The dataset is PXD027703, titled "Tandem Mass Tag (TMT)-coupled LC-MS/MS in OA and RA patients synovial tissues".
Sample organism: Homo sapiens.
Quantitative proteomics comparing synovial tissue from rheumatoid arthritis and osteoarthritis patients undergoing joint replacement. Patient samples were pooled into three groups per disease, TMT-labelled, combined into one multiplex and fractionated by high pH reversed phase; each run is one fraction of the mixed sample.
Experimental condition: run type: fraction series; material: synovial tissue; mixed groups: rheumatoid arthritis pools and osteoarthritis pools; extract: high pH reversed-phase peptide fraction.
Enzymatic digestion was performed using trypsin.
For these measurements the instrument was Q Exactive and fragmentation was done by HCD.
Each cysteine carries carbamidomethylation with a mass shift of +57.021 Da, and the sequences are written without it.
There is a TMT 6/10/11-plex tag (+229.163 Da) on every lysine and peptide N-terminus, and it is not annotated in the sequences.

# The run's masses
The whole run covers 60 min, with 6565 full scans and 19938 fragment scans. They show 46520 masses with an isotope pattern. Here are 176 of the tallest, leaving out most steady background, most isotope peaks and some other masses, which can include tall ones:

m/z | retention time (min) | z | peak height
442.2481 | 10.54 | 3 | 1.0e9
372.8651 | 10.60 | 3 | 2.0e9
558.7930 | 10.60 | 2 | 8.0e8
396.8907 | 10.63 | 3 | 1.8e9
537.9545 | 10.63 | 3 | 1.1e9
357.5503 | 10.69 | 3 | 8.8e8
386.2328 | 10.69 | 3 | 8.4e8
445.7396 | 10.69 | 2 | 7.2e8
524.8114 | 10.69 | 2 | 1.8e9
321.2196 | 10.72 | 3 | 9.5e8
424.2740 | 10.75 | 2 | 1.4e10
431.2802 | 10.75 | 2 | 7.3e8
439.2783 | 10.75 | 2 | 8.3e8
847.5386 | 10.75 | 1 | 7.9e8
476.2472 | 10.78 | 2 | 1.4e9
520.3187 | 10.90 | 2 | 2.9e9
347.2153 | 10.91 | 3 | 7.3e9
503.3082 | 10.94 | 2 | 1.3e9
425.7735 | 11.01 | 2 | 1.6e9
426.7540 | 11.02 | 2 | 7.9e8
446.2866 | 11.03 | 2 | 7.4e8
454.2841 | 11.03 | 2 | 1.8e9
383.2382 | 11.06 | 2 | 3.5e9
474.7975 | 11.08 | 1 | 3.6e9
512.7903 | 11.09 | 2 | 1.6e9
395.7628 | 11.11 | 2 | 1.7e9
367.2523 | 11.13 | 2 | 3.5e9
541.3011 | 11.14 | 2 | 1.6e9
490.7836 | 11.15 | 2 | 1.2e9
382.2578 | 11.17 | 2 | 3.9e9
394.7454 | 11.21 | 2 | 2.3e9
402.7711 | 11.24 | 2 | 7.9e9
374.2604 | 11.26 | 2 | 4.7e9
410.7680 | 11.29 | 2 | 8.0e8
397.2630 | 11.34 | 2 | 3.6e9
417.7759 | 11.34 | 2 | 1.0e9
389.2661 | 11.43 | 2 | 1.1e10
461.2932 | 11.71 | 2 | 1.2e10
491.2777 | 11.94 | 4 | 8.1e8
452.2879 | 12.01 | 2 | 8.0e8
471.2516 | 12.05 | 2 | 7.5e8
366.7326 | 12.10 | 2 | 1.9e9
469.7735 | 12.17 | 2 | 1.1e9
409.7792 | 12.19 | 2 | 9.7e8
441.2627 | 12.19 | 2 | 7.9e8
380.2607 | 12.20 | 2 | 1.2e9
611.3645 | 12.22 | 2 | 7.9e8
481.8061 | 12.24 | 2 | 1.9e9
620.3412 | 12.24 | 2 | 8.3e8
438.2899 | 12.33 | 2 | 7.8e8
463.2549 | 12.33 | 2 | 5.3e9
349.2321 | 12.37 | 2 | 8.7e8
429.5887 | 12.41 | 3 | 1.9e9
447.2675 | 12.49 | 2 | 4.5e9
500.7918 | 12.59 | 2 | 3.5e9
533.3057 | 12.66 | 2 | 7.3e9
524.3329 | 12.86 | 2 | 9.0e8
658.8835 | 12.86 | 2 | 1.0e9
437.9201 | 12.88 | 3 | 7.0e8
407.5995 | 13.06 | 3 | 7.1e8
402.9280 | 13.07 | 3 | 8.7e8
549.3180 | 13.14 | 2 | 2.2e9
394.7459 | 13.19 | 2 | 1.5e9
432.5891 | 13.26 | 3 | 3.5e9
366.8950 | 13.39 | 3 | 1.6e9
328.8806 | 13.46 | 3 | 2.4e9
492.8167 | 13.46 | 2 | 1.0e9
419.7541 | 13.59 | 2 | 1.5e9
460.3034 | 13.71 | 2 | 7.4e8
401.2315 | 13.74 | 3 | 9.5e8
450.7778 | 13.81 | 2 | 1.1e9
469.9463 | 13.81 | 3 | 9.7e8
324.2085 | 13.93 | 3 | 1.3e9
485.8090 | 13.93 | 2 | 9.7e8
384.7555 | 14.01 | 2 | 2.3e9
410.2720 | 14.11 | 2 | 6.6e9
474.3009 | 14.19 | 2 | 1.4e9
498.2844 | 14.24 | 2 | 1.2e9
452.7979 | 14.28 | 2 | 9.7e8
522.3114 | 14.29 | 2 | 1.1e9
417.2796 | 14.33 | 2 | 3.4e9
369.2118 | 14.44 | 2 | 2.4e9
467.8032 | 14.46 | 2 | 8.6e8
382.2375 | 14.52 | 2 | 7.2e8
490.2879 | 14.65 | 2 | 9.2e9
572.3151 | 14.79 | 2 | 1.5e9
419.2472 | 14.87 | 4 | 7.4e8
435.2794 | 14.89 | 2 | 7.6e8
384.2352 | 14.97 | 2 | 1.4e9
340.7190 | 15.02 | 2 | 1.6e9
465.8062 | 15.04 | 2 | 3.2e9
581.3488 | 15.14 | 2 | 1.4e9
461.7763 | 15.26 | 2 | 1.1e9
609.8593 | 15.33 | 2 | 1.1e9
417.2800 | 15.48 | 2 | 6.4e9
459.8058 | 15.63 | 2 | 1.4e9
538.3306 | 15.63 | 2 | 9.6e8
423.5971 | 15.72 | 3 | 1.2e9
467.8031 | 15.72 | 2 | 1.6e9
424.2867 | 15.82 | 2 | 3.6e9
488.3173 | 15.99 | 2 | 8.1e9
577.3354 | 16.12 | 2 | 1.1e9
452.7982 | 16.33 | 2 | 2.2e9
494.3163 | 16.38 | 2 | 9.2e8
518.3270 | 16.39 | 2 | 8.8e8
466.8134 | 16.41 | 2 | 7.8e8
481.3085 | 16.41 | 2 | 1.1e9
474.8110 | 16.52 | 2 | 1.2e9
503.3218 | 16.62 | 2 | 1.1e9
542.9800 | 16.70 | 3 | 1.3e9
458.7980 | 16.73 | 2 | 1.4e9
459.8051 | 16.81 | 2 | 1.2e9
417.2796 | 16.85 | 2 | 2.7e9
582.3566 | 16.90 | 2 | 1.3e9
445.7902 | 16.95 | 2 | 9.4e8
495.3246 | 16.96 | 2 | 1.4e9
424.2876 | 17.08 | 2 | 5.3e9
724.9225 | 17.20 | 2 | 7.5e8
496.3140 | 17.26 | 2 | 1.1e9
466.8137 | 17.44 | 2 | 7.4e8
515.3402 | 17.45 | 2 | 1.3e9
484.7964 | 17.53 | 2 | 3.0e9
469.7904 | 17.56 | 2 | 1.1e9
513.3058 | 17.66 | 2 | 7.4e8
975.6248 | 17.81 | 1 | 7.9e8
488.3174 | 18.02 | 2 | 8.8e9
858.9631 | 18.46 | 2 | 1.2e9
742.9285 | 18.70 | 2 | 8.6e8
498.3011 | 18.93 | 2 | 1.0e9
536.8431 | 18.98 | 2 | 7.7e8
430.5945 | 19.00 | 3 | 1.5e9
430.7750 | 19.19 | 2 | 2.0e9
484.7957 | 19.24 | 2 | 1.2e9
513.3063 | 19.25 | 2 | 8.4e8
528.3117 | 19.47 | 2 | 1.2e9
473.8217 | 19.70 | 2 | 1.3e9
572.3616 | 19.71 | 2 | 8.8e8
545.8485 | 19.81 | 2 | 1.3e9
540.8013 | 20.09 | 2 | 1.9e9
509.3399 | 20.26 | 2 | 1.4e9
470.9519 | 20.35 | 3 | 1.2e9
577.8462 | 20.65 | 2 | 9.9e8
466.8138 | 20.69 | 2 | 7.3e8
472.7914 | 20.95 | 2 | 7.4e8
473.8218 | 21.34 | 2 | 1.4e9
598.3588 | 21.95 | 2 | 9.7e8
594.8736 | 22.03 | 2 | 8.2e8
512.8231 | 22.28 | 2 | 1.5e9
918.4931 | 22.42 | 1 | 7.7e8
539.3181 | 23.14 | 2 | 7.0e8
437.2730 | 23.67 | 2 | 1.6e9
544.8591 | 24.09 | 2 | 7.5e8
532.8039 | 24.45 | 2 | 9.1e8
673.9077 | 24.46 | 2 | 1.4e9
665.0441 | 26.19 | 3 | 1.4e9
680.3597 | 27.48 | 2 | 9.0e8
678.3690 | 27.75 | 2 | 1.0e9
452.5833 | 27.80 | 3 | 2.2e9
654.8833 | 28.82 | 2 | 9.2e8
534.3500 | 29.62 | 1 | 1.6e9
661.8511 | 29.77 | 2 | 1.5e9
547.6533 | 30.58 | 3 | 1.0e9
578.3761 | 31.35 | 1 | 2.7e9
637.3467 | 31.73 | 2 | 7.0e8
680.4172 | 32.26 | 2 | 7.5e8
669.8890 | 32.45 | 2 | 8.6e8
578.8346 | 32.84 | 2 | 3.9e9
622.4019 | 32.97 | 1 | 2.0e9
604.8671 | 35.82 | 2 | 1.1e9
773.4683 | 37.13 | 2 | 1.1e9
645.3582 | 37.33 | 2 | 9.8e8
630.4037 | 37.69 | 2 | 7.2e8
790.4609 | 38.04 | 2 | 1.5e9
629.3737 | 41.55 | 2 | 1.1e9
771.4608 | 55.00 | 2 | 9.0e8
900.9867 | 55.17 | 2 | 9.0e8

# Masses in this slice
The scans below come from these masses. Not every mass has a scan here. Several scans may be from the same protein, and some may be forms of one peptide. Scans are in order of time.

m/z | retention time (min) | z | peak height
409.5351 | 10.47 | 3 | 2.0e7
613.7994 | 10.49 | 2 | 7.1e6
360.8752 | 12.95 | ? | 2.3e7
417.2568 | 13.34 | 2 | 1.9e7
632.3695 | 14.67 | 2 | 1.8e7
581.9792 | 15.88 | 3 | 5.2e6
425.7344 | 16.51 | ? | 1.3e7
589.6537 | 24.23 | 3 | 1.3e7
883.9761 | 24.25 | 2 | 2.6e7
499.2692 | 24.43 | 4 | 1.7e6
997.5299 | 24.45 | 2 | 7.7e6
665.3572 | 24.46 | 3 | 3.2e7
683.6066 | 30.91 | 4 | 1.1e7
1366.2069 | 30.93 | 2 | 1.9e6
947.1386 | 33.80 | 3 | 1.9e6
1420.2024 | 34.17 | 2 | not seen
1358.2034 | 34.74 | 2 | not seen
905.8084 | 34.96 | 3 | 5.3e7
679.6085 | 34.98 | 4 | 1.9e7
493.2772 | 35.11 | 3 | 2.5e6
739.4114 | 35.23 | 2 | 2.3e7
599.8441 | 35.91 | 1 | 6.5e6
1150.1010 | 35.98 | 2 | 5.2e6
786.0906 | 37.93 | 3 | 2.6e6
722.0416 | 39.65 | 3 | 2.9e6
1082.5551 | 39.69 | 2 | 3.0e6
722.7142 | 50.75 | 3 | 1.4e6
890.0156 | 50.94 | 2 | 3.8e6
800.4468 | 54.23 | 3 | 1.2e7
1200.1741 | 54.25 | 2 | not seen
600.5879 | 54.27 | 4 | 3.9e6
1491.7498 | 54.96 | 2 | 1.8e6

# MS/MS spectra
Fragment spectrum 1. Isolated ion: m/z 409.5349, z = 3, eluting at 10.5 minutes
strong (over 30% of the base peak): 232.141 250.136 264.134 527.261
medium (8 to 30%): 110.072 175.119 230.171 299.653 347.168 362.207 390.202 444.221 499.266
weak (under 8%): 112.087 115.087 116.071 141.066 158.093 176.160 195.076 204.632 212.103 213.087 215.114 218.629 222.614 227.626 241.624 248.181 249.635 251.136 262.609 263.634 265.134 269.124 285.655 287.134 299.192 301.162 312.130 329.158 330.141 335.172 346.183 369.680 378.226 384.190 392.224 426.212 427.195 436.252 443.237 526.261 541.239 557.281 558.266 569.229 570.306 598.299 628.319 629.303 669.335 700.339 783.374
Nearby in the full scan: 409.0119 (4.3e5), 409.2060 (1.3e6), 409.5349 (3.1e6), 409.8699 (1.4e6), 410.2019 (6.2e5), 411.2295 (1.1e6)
Assignment: CHAANPN[Deamidated]GR 99%
Identified fragments:
  175.12 y1
  232.14 y2
  347.17 y3
  444.22 y4
  222.61 y4^2+
  558.27 y5
  629.30 y6
  700.34 y7
  390.20 b1
  527.26 b2
  264.13 b2^2+
  598.30 b3
  299.65 b3^2+
  669.34 b4
  335.17 b4^2+
  783.37 b5
  158.09 y1-NH3
  215.11 y2-NH3
  329.16 y3-H2O
  330.14 y3-NH3
  426.21 y4-H2O
  427.20 y4-NH3
  541.24 y5-NH3
  362.21 a1
  499.27 a2
  570.31 a3
  212.10 int NP
  213.09 int PN[Deamidated]
  110.07 immonium H
  112.09 immonium R-NH3
  230.17 whole tag

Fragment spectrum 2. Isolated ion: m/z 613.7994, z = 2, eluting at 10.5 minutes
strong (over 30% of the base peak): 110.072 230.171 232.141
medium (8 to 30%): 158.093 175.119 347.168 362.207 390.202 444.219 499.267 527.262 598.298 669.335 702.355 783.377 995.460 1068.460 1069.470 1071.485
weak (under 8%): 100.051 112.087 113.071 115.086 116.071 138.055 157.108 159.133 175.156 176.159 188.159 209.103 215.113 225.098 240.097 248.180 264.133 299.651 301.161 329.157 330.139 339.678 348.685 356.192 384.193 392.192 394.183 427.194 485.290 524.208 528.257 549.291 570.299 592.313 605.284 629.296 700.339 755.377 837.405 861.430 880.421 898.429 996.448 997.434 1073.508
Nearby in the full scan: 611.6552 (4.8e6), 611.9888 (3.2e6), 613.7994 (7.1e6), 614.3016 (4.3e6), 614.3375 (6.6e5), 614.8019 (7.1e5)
Same neutral mass as scan 1, at another charge and at about the same time. The peaks in common include scan 1's b4, b5, y1, y2, y3, y4, y6 and y7.
Assignment: CHAANPN[Deamidated]GR 99%
Identified fragments:
  175.12 y1
  232.14 y2
  347.17 y3
  444.22 y4
  629.30 y6
  700.34 y7
  837.41 y8
  390.20 b1
  527.26 b2
  598.30 b3
  669.34 b4
  783.38 b5
  392.19 b5^2+
  995.46 b7
  157.11 y1-H2O
  158.09 y1-NH3
  215.11 y2-NH3
  329.16 y3-H2O
  330.14 y3-NH3
  427.19 y4-NH3
  362.21 a1
  499.27 a2
  570.30 a3
  605.28 prec-NH3^2+
  209.10 int HA
  394.18 int HAAN
  110.07 immonium H
  112.09 immonium R-NH3
  230.17 whole tag

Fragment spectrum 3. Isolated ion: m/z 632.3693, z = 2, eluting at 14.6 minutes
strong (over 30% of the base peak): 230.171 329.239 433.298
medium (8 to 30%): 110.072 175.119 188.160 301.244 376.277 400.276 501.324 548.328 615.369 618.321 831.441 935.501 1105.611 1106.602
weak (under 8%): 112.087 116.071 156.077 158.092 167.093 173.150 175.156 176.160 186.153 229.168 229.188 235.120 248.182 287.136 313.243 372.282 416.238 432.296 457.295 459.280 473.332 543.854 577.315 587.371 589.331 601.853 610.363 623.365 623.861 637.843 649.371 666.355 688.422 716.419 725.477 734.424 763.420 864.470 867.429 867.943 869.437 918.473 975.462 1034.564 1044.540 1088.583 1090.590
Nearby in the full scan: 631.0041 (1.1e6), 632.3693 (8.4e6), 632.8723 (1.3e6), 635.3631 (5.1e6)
Assignment: VATNTDGK 99%
Identified fragments:
  376.28 y1
  433.30 y2
  548.33 y3
  649.37 y4
  763.42 y5
  864.47 y6
  935.50 y7
  329.24 b1
  400.28 b2
  501.32 b3
  615.37 b4
  716.42 b5
  831.44 b6
  918.47 y7-NH3
  301.24 a1
  372.28 a2
  473.33 a3
  587.37 a4
  688.42 a5
  623.37 prec-H2O^2+
  623.86 prec-NH3^2+
  287.14 int ATN
  230.17 whole tag

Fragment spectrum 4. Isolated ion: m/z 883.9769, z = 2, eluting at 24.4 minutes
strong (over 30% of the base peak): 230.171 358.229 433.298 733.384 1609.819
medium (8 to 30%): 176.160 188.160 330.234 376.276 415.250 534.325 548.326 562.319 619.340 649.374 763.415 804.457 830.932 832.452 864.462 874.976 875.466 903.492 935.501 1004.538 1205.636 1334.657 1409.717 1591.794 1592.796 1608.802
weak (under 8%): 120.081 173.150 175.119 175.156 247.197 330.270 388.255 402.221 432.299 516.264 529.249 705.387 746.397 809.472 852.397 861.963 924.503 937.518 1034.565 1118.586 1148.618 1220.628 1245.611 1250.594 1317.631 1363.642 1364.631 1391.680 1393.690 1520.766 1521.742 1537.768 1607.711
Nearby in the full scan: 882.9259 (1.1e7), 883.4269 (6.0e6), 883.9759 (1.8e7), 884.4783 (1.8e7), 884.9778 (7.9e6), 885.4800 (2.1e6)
Against scan 3, the neutral mass is about 503.22 Da heavier. Recurring here: scan 3's y1, y2, y3, y4, y5, y6 and y7. Moved by the same mass: that scan's b1 to 832.45 (b6 here), b2 to 903.49 (b7 here), b3 to 1004.54 (b8 here), b4 to 1118.59 (b9 here), b6 to 1334.66 (b11 here).
Assignment: QGFGNVATNTDGK 99%
Identified fragments:
  376.28 y1
  433.30 y2
  548.33 y3
  649.37 y4
  763.42 y5
  864.46 y6
  935.50 y7
  1034.57 y8
  1148.62 y9
  1205.64 y10
  1409.72 y12
  358.23 b1
  415.25 b2
  562.32 b3
  619.34 b4
  733.38 b5
  832.45 b6
  903.49 b7
  1004.54 b8
  1118.59 b9
  1334.66 b11
  1391.68 b12
  746.40 y5-NH3
  1317.63 b11-NH3
  330.23 a1
  534.33 a3
  705.39 a5
  804.46 a6
  874.98 prec-H2O^2+
  875.47 prec-NH3^2+
  120.08 immonium F
  230.17 whole tag

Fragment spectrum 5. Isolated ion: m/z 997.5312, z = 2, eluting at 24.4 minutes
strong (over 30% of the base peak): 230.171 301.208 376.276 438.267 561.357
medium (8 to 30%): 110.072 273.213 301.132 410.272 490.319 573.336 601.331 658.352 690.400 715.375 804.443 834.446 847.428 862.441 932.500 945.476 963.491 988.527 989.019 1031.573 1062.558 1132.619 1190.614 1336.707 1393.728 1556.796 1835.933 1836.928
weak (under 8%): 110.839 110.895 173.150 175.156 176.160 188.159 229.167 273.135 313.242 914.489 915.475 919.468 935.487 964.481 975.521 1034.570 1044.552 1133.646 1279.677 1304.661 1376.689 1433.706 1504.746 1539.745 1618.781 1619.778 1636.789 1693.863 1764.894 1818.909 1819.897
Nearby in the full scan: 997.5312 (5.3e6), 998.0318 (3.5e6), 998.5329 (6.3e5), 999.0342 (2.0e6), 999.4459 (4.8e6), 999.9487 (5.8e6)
Assignment: AHYGGFTVQNEANK 99%
Identified fragments:
  376.28 y1
  490.32 y2
  561.36 y3
  690.40 y4
  804.44 y5
  932.50 y6
  1031.57 y7
  1132.62 y8
  1279.68 y9
  1336.71 y10
  1393.73 y11
  1556.80 y12
  1693.86 y13
  847.43 y13^2+
  301.21 b1
  438.27 b2
  601.33 b3
  658.35 b4
  715.38 b5
  862.44 b6
  963.49 b7
  1062.56 b8
  1190.61 b9
  1304.66 b10
  1433.71 b11
  1504.75 b12
  1618.78 b13
  914.49 y6-H2O
  915.48 y6-NH3
  945.48 b7-H2O
  1044.55 b8-H2O
  273.21 a1
  410.27 a2
  573.34 a3
  834.45 a6
  1034.57 a8
  988.53 prec-H2O^2+
  989.02 prec-NH3^2+
  273.14 int HY-CO
  301.13 int HY
  110.07 immonium H
  230.17 whole tag
  1619.78 b13 13C

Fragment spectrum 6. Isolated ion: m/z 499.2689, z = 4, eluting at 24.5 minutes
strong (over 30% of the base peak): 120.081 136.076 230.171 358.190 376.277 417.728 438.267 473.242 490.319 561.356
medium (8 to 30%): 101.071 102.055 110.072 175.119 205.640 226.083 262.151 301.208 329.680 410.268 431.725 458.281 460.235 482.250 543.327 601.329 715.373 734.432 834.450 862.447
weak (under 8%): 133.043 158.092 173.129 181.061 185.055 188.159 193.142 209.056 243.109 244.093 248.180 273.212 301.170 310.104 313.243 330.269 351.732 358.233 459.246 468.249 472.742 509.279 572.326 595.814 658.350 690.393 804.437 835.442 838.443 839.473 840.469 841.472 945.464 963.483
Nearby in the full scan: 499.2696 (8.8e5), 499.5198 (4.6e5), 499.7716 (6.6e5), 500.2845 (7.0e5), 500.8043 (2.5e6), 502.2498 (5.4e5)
Same neutral mass as scan 5, in a different charge state and at about the same time. Recurring here: that scan's b5, b6, b7, y1, y2, y3, y4 and y5.
Assignment: AHYGGFTVQNEANK 99%
Identified fragments:
  376.28 y1
  490.32 y2
  561.36 y3
  690.39 y4
  804.44 y5
  301.21 b1
  438.27 b2
  601.33 b3
  301.17 b3^2+
  658.35 b4
  329.68 b4^2+
  715.37 b5
  358.19 b5^2+
  862.45 b6
  431.73 b6^2+
  963.48 b7
  482.25 b7^2+
  595.81 b9^2+
  473.24 b7-H2O^2+
  273.21 a1
  410.27 a2
  834.45 a6
  226.08 int NE-H2O
  243.11 int QN
  244.09 int NE
  101.07 immonium Q
  102.06 immonium E
  110.07 immonium H
  120.08 immonium F
  136.08 immonium Y
  230.17 whole tag

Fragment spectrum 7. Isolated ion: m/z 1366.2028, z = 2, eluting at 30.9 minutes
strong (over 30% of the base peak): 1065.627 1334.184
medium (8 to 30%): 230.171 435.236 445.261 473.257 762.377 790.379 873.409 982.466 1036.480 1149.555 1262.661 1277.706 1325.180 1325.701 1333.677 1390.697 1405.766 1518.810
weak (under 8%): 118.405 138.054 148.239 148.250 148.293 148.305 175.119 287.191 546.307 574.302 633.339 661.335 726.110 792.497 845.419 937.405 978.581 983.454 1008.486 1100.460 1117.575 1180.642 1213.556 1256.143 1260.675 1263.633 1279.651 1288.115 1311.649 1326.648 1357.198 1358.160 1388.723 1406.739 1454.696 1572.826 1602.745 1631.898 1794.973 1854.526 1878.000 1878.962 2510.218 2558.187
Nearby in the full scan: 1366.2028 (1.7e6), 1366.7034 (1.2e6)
Assignment: GGETSEM[Oxidation]YLIQPDSSVKPYR 99%
Identified fragments:
  175.12 y1
  435.24 y3
  792.50 y4
  978.58 y6
  1065.63 y7
  1180.64 y8
  1277.71 y9
  1405.77 y10
  1794.97 y13
  287.19 b1
  473.26 b3
  574.30 b4
  661.34 b5
  790.38 b6
  937.41 b7
  1100.46 b8
  1213.56 b9
  1326.65 b10
  1454.70 b11
  1260.68 y9-NH3
  1388.72 y10-NH3
  873.41 b7-CH4SO
  1036.48 b8-CH4SO
  1149.56 b9-CH4SO
  1390.70 b11-CH4SO
  445.26 a3
  546.31 a4
  633.34 a5
  762.38 a6
  1357.20 prec-H2O^2+
  230.17 whole tag

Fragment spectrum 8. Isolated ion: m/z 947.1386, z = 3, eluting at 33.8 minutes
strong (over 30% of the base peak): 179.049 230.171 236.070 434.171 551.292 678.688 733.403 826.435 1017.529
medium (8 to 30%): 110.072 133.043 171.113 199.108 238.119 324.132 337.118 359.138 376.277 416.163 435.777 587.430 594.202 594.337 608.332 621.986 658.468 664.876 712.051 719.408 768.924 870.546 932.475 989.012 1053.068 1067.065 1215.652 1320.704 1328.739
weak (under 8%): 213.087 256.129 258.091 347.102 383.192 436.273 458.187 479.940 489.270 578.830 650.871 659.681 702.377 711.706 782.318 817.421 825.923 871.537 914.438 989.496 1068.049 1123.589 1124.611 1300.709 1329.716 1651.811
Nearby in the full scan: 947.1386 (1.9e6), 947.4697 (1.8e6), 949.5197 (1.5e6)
Assignment: KAPDAGGCLHADPDLGVLCPTGC 99%
Identified fragments:
  179.05 y1
  236.07 y2
  337.12 y3
  434.17 y4
  594.20 y5
  587.43 b1
  658.47 b2
  870.55 b4
  435.78 b4^2+
  1215.65 b8
  608.33 b8^2+
  1328.74 b9
  664.88 b9^2+
  733.40 b10^2+
  768.92 b11^2+
  826.44 b12^2+
  932.48 b14^2+
  989.01 b15^2+
  1017.53 b16^2+
  1067.07 b17^2+
  416.16 y4-H2O
  171.11 int LG
  199.11 int PT
  213.09 int PD
  238.12 int PTG-H2O
  256.13 int PTG
  258.09 int CP
  324.13 int HAD
  359.14 int CPT
  383.19 int PDLG
  110.07 immonium H
  133.04 immonium C(cam)
  230.17 whole tag

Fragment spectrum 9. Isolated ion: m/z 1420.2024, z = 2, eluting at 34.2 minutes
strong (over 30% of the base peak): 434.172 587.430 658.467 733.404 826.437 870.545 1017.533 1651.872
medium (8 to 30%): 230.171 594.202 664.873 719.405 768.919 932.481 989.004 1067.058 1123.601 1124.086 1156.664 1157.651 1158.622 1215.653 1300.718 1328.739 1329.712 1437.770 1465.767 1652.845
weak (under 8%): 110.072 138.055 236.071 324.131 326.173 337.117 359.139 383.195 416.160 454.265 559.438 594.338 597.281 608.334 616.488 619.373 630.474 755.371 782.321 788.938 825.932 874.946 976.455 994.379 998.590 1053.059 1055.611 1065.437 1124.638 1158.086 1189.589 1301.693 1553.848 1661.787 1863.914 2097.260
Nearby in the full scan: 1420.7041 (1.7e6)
The same neutral mass as scan 8, in a different charge state and at about the same time. Recurring here: that scan's b14^2+, b15^2+, b16^2+, b17^2+, y2, y3, y4 and y5.
Assignment: KAPDAGGCLHADPDLGVLCPTGC 99%
Identified fragments:
  236.07 y2
  337.12 y3
  434.17 y4
  594.20 y5
  976.46 y9
  587.43 b1
  658.47 b2
  870.55 b4
  998.59 b6
  1055.61 b7
  1215.65 b8
  1328.74 b9
  768.92 b11^2+
  1651.87 b12
  826.44 b12^2+
  874.95 b13^2+
  1863.91 b14
  932.48 b14^2+
  989.00 b15^2+
  1017.53 b16^2+
  1067.06 b17^2+
  1123.60 b18^2+
  416.16 y4-H2O
  559.44 a1
  630.47 a2
  324.13 int HAD
  326.17 int PDL
  359.14 int CPT
  383.20 int PDLG
  110.07 immonium H
  230.17 whole tag

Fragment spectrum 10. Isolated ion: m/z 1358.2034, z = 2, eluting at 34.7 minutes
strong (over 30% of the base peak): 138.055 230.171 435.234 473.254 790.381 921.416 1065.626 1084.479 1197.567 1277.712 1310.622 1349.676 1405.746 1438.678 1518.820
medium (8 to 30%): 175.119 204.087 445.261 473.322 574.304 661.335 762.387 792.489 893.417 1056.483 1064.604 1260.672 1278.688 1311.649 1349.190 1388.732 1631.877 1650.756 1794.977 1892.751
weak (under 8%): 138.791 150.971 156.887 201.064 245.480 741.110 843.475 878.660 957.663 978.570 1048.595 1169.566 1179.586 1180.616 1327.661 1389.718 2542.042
Compared with scan 7, the neutral mass is about 16.00 Da lighter. The peaks in common include scan 7's b6, y1, y3, y4, y7, y9, y10 and y13. Moved by the same mass: that scan's b7 to 921.42, b8 to 1084.48, b9 to 1197.57.
Assignment: GGETSEMYLIQPDSSVKPYR 99%
Identified fragments:
  175.12 y1
  435.23 y3
  792.49 y4
  1065.63 y7
  1277.71 y9
  1405.75 y10
  1518.82 y11
  1794.98 y13
  473.25 b3
  574.30 b4
  661.34 b5
  790.38 b6
  921.42 b7
  1084.48 b8
  1197.57 b9
  1650.76 b13
  1048.60 y7-NH3
  1260.67 y9-NH3
  1388.73 y10-NH3
  1180.62 b18-H2O^2+
  445.26 a3
  893.42 a7
  1056.48 a8
  1169.57 a9
  1349.19 prec-H2O^2+
  1349.68 prec-NH3^2+
  843.48 int PDSSVK
  230.17 whole tag

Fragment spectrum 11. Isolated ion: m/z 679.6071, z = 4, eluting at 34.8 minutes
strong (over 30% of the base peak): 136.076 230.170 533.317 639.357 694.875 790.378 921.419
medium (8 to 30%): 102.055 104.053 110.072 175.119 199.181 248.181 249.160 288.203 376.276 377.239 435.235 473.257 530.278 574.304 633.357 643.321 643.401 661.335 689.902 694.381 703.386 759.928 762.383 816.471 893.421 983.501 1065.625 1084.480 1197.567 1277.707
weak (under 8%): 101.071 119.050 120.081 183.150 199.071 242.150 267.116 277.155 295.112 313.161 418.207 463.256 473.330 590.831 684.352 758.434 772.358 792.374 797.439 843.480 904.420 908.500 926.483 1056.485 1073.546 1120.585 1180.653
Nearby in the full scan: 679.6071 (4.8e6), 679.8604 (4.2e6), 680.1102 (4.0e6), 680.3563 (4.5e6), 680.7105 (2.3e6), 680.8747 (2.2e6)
Same neutral mass as scan 10, at another charge and at about the same time. The peaks in common include scan 10's b6, b7, b8, b9, y1, y3, y7 and y9.
Assignment: GGETSEMYLIQPDSSVKPYR 99%
Identified fragments:
  175.12 y1
  435.24 y3
  1065.63 y7
  533.32 y7^2+
  1180.65 y8
  590.83 y8^2+
  1277.71 y9
  639.36 y9^2+
  703.39 y10^2+
  759.93 y11^2+
  816.47 y12^2+
  473.26 b3
  574.30 b4
  661.34 b5
  790.38 b6
  921.42 b7
  1084.48 b8
  1197.57 b9
  418.21 y3-NH3
  694.38 y10-H2O^2+
  694.88 y10-NH3^2+
  643.32 b5-H2O
  762.38 a6
  893.42 a7
  1056.49 a8
  242.15 int IQ
  249.16 int YL-CO
  267.12 int MY-CO
  277.16 int YL
  295.11 int MY
  843.48 int PDSSVK
  101.07 immonium Q
  102.06 immonium E
  104.05 immonium M
  136.08 immonium Y
  230.17 whole tag

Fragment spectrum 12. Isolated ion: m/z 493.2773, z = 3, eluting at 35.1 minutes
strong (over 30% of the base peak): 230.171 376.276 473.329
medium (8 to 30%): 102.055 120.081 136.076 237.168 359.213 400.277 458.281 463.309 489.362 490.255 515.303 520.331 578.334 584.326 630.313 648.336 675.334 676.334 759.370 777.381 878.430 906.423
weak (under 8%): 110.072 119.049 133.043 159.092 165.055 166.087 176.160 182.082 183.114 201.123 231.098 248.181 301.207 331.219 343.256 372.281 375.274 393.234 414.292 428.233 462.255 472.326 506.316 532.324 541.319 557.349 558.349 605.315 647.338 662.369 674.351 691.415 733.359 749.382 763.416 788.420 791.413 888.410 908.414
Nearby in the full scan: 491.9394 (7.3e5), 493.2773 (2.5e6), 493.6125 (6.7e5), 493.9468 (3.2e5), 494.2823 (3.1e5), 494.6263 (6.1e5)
Assignment: EMWTEVPK 99%
Identified fragments:
  376.28 y1
  473.33 y2
  237.17 y2^2+
  359.21 b1
  490.26 b2
  676.33 b3
  777.38 b4
  906.42 b5
  393.23 y5-NH3^2+
  759.37 b4-H2O
  888.41 b5-H2O
  331.22 a1
  462.26 a2
  648.34 a3
  749.38 a4
  878.43 a5
  231.10 int TE
  102.06 immonium E
  159.09 immonium W
  230.17 whole tag

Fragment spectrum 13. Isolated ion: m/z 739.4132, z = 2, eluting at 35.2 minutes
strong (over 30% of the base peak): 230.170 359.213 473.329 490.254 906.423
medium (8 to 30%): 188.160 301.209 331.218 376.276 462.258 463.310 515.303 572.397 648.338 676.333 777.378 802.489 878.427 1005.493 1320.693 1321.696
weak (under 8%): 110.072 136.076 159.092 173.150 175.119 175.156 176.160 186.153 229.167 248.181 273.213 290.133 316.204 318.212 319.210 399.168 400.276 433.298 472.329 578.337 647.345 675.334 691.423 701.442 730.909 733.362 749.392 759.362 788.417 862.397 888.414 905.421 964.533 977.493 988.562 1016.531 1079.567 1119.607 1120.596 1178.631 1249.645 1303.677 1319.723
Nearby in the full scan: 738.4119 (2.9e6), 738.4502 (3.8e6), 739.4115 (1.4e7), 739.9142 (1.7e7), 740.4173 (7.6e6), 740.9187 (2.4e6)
The same neutral mass as scan 12, at another charge and at about the same time. Shared peaks include scan 12's b1, b2, b3, b4, b5, y1 and y2.
Assignment: EMWTEVPK 99%
Identified fragments:
  376.28 y1
  473.33 y2
  572.40 y3
  701.44 y4
  802.49 y5
  988.56 y6
  1119.61 y7
  359.21 b1
  490.25 b2
  676.33 b3
  777.38 b4
  906.42 b5
  1005.49 b6
  888.41 b5-H2O
  331.22 a1
  462.26 a2
  648.34 a3
  878.43 a5
  977.49 a6
  159.09 immonium W
  230.17 whole tag

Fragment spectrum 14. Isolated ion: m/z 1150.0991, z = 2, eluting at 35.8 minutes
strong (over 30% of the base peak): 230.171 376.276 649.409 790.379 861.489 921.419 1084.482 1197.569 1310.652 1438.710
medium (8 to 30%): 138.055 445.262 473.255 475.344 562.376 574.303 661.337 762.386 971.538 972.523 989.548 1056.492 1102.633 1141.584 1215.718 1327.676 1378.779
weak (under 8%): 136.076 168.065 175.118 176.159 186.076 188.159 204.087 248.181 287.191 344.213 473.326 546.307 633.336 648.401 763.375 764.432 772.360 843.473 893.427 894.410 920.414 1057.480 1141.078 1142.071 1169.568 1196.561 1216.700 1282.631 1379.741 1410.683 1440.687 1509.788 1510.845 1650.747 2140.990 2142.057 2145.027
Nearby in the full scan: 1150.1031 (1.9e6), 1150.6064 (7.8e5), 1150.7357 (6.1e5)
Relative to scan 10, this peptide measures about 416.21 Da lighter. The peaks in common include that scan's b3, b4, b5, b6, b7, b8 and b9. Moved by the same mass: scan 10's y4 to 376.28 (y1 here), y7 to 649.41 (y4 here), y9 to 861.49 (y6 here), y10 to 989.55 (y7 here), y11 to 1102.63 (y8 here).
Assignment: GGETSEMYLIQPDSSVK 99%
Identified fragments:
  376.28 y1
  475.34 y2
  562.38 y3
  649.41 y4
  764.43 y5
  861.49 y6
  989.55 y7
  1102.63 y8
  1215.72 y9
  1378.78 y10
  287.19 b1
  344.21 b2
  473.26 b3
  574.30 b4
  661.34 b5
  790.38 b6
  921.42 b7
  1084.48 b8
  1197.57 b9
  1310.65 b10
  1438.71 b11
  843.47 y6-H2O
  971.54 y7-H2O
  972.52 y7-NH3
  445.26 a3
  546.31 a4
  762.39 a6
  893.43 a7
  1056.49 a8
  1169.57 a9
  1141.58 prec-NH3^2+
  136.08 immonium Y
  230.17 whole tag

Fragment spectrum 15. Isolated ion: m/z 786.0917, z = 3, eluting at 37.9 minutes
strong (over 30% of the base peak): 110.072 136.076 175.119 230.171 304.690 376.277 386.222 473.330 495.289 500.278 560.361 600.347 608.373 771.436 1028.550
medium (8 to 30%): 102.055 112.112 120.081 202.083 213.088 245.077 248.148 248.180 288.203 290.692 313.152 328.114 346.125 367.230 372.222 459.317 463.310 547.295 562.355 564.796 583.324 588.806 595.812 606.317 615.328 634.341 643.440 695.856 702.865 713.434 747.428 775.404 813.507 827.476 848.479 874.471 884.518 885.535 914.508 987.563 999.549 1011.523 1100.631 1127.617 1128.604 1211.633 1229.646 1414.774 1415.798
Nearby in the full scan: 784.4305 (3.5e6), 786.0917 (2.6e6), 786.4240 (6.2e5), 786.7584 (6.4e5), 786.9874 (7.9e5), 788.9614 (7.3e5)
Assignment: HQLYIDETVNSNIPTNLR 99%
Identified fragments:
  175.12 y1
  288.20 y2
  600.35 y5
  713.43 y6
  827.48 y7
  914.51 y8
  1028.55 y9
  1127.62 y10
  367.23 b1
  495.29 b2
  248.15 b2^2+
  608.37 b3
  304.69 b3^2+
  771.44 b4
  386.22 b4^2+
  884.52 b5
  999.55 b6
  500.28 b6^2+
  564.80 b7^2+
  1229.65 b8
  615.33 b8^2+
  583.32 y5-NH3
  1011.52 y9-NH3
  1211.63 b8-H2O
  606.32 b8-H2O^2+
  202.08 int NS
  245.08 int DE
  313.15 int PTN
  328.11 int DET-H2O
  346.13 int DET
  102.06 immonium E
  110.07 immonium H
  136.08 immonium Y
  230.17 whole tag
Probably co-isolated: STEVEVLLPK (2+), giving y1 376.28, y2 473.33, b3 547.30, b5 775.40, b6 874.47, b7 987.56

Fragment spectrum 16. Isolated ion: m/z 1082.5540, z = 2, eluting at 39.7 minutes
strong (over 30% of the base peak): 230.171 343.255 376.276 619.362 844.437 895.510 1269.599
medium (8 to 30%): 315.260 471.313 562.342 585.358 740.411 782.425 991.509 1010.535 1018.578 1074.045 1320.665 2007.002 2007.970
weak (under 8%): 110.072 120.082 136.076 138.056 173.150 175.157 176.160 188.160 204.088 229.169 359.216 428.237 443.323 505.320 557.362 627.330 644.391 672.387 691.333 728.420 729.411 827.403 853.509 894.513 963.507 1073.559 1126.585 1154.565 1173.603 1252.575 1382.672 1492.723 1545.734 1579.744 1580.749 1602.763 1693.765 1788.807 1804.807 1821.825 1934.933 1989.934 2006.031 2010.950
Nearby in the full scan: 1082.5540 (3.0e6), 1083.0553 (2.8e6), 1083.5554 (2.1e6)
Assignment: IQNSGDFYDLYGGEK 99%
Identified fragments:
  376.28 y1
  505.32 y2
  562.34 y3
  619.36 y4
  782.43 y5
  895.51 y6
  1010.54 y7
  1173.60 y8
  1320.67 y9
  1492.72 y11
  1579.74 y12
  1821.83 y14
  343.26 b1
  471.31 b2
  585.36 b3
  672.39 b4
  729.41 b5
  844.44 b6
  991.51 b7
  1154.57 b8
  1269.60 b9
  1382.67 b10
  1545.73 b11
  1602.76 b12
  1788.81 b14
  1804.81 y14-NH3
  827.40 b6-NH3
  1252.58 b9-NH3
  315.26 a1
  443.32 a2
  557.36 a3
  644.39 a4
  963.51 a7
  1073.56 prec-H2O^2+
  1074.05 prec-NH3^2+
  120.08 immonium F
  136.08 immonium Y
  230.17 whole tag
  1580.75 y12 13C

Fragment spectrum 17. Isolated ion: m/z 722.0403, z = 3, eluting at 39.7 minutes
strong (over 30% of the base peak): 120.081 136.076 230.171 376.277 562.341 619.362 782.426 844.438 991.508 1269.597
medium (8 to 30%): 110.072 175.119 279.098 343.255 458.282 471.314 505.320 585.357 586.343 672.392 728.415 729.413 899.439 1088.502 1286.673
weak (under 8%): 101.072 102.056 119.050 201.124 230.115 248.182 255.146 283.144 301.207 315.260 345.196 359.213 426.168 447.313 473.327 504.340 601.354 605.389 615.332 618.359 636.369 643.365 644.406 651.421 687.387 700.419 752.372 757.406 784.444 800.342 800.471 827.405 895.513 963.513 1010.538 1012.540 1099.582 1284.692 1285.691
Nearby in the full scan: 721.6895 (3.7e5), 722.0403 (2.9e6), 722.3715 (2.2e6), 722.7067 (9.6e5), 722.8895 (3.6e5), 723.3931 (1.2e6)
The same neutral mass as scan 16, at another charge and at about the same time. Recurring here: that scan's b9, y1, y2, y3, y4, y5, y6 and y7.
Assignment: IQNSGDFYDLYGGEK 99%
Identified fragments:
  376.28 y1
  505.32 y2
  562.34 y3
  619.36 y4
  782.43 y5
  895.51 y6
  1010.54 y7
  343.26 b1
  471.31 b2
  585.36 b3
  672.39 b4
  729.41 b5
  844.44 b6
  991.51 b7
  1269.60 b9
  601.35 y4-H2O
  827.41 b6-NH3
  315.26 a1
  963.51 a7
  279.10 int YD
  426.17 int DFY
  101.07 immonium Q
  102.06 immonium E
  120.08 immonium F
  136.08 immonium Y
  230.17 whole tag

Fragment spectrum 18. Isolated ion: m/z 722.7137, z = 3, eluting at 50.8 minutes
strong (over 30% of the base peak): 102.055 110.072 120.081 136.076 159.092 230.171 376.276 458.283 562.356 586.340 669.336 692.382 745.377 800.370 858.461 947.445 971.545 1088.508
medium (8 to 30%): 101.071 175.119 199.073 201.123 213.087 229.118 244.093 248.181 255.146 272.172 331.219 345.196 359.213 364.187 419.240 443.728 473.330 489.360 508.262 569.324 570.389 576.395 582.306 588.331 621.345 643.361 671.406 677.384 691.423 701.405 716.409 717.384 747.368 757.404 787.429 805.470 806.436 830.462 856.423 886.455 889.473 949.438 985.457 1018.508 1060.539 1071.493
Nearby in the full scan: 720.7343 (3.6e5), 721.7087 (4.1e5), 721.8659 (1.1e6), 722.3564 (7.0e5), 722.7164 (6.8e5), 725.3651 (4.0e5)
Assignment: MGPTELLIEM[Oxidation]EDWK 99%
Identified fragments:
  376.28 y1
  562.36 y2
  677.38 y3
  745.38 b5
  858.46 b6
  971.55 b7
  1018.51 y6-CH4SO
  717.38 a5
  830.46 a6
  102.06 immonium E
  159.09 immonium W
  230.17 whole tag

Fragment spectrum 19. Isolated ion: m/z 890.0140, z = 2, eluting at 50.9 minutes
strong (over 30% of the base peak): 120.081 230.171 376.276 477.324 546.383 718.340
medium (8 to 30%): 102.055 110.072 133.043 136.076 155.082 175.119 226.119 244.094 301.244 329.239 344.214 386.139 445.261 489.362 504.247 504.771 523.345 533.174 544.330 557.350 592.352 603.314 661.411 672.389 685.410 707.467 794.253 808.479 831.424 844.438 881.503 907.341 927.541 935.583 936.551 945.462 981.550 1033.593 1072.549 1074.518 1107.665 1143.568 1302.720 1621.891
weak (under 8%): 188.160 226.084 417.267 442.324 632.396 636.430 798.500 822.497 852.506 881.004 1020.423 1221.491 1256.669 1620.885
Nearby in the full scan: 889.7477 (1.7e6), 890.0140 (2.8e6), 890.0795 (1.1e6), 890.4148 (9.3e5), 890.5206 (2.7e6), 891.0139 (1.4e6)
Assignment: VLDQIEFLDTK 90%
Identified fragments:
  376.28 y1
  477.32 y2
  592.35 y3
  852.51 y5
  981.55 y6
  329.24 b1
  442.32 b2
  557.35 b3
  685.41 b4
  798.50 b5
  927.54 b6
  1302.72 b9
  301.24 a1
  881.50 prec-NH3^2+
  102.06 immonium E
  120.08 immonium F
  230.17 whole tag

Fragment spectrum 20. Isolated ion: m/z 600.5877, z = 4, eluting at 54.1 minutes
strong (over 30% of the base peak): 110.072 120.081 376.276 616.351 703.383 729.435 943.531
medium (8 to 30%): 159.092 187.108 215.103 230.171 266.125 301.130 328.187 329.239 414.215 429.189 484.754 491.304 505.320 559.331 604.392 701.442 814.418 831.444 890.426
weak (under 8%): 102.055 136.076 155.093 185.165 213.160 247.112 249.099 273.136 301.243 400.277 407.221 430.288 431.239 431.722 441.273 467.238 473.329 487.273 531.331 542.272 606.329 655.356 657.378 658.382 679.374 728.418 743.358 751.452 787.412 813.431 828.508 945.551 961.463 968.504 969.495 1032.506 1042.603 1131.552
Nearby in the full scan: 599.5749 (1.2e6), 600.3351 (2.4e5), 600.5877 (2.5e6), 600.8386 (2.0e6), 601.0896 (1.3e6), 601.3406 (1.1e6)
Assignment: VTEGLVDVILYHQPDDK 99%
Identified fragments:
  376.28 y1
  491.30 y2
  606.33 y3
  703.38 y4
  831.44 y5
  968.50 y6
  484.75 y6^2+
  679.37 y9^2+
  329.24 b1
  430.29 b2
  559.33 b3
  616.35 b4
  729.44 b5
  828.51 b6
  943.53 b7
  1042.60 b8
  813.43 y5-H2O
  814.42 y5-NH3
  407.22 y5-H2O^2+
  301.24 a1
  531.33 a3
  701.44 a5
  185.17 int LV-CO
  187.11 int VD-CO
  213.16 int LV
  215.10 int VD
  266.13 int HQ
  273.14 int YH-CO
  301.13 int YH
  328.19 int LVD
  414.22 int LYH
  429.19 int YHQ
  441.27 int DVIL
  542.27 int LYHQ
  102.06 immonium E
  110.07 immonium H
  136.08 immonium Y
  230.17 whole tag

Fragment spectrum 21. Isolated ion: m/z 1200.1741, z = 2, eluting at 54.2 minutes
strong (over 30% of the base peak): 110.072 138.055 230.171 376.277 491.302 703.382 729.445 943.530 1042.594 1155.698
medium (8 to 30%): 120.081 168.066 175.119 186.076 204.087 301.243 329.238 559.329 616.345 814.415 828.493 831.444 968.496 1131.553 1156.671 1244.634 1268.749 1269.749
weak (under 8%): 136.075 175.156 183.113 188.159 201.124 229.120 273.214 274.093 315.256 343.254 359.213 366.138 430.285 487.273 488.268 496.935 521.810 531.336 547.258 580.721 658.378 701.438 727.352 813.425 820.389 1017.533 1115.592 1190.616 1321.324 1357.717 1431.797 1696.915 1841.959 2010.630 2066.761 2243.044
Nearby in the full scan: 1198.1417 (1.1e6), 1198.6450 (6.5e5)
The same neutral mass as scan 20, at another charge and at about the same time. Recurring here: scan 20's b6, b7, b8, y1, y2, y4, y5 and y6.
Assignment: VTEGLVDVILYHQPDDK 90%
Identified fragments:
  376.28 y1
  491.30 y2
  703.38 y4
  831.44 y5
  968.50 y6
  1131.55 y7
  1244.63 y8
  1357.72 y9
  329.24 b1
  430.29 b2
  559.33 b3
  616.35 b4
  729.45 b5
  828.49 b6
  943.53 b7
  1042.59 b8
  1155.70 b9
  1268.75 b10
  1696.92 b13
  813.43 y5-H2O
  814.42 y5-NH3
  301.24 a1
  531.34 a3
  701.44 a5
  110.07 immonium H
  136.08 immonium Y
  230.17 whole tag
  1269.75 b10 13C

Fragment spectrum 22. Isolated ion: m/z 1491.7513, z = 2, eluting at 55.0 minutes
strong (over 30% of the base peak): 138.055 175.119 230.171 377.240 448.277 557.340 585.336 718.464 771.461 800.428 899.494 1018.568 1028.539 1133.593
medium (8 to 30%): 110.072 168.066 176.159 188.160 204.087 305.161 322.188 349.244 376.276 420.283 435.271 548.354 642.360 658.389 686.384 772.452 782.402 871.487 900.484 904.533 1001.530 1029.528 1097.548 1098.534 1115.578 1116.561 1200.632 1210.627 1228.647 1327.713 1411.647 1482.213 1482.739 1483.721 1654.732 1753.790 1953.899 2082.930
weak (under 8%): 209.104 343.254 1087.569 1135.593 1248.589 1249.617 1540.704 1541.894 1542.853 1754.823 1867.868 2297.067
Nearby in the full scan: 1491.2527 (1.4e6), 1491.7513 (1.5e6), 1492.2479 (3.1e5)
Assignment: unknown

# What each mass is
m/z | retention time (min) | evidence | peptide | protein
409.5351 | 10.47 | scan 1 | CHAANPN[Deamidated]GR | FGB
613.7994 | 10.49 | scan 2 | CHAANPN[Deamidated]GR | FGB
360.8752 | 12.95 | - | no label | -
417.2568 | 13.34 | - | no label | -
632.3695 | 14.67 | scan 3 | VATNTDGK | FGB
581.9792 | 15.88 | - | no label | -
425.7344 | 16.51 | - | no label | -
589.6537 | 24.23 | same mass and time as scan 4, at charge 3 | QGFGNVATNTDGK | FGB
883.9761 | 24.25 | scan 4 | QGFGNVATNTDGK | FGB
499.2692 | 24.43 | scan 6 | AHYGGFTVQNEANK | FGB
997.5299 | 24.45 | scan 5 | AHYGGFTVQNEANK | FGB
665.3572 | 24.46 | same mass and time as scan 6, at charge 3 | AHYGGFTVQNEANK | FGB
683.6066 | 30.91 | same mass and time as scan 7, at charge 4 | GGETSEM[Oxidation]YLIQPDSSVKPYR | FGB
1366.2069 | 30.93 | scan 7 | GGETSEM[Oxidation]YLIQPDSSVKPYR | FGB
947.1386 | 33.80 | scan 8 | KAPDAGGCLHADPDLGVLCPTGC | FGB
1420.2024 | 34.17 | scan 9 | KAPDAGGCLHADPDLGVLCPTGC | FGB
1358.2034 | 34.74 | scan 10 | GGETSEMYLIQPDSSVKPYR | FGB
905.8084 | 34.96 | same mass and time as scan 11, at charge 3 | GGETSEMYLIQPDSSVKPYR | FGB
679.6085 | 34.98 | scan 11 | GGETSEMYLIQPDSSVKPYR | FGB
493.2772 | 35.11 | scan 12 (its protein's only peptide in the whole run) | EMWTEVPK | SNRPD2 (rests on one peptide)
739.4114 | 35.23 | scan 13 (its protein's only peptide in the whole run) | EMWTEVPK | SNRPD2 (rests on one peptide)
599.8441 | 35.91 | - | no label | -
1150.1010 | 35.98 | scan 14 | GGETSEMYLIQPDSSVK | FGB
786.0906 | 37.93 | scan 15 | HQLYIDETVNSNIPTNLR | FGB
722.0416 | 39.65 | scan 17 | IQNSGDFYDLYGGEK | PTPN6
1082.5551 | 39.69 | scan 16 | IQNSGDFYDLYGGEK | PTPN6
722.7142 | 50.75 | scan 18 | MGPTELLIEM[Oxidation]EDWK | FGB
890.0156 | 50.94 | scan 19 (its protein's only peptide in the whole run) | VLDQIEFLDTK | IFIT1 (rests on one peptide)
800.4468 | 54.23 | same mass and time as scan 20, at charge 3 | VTEGLVDVILYHQPDDK | HNRNPR
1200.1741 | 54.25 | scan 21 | VTEGLVDVILYHQPDDK | HNRNPR
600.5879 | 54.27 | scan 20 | VTEGLVDVILYHQPDDK | HNRNPR
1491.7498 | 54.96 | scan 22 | no label | -

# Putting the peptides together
- Scans 1, 2, 3, 4, 5, 6, 7, 8, 9, 10, 11, 14, 15 and 18: 9 peptides of Fibrinogen beta chain (FGB, P02675). These scans cover residues 88-110, 179-196, 248-267, 301-313, 335-348, 354-367 and 437-445 of its 491 residues.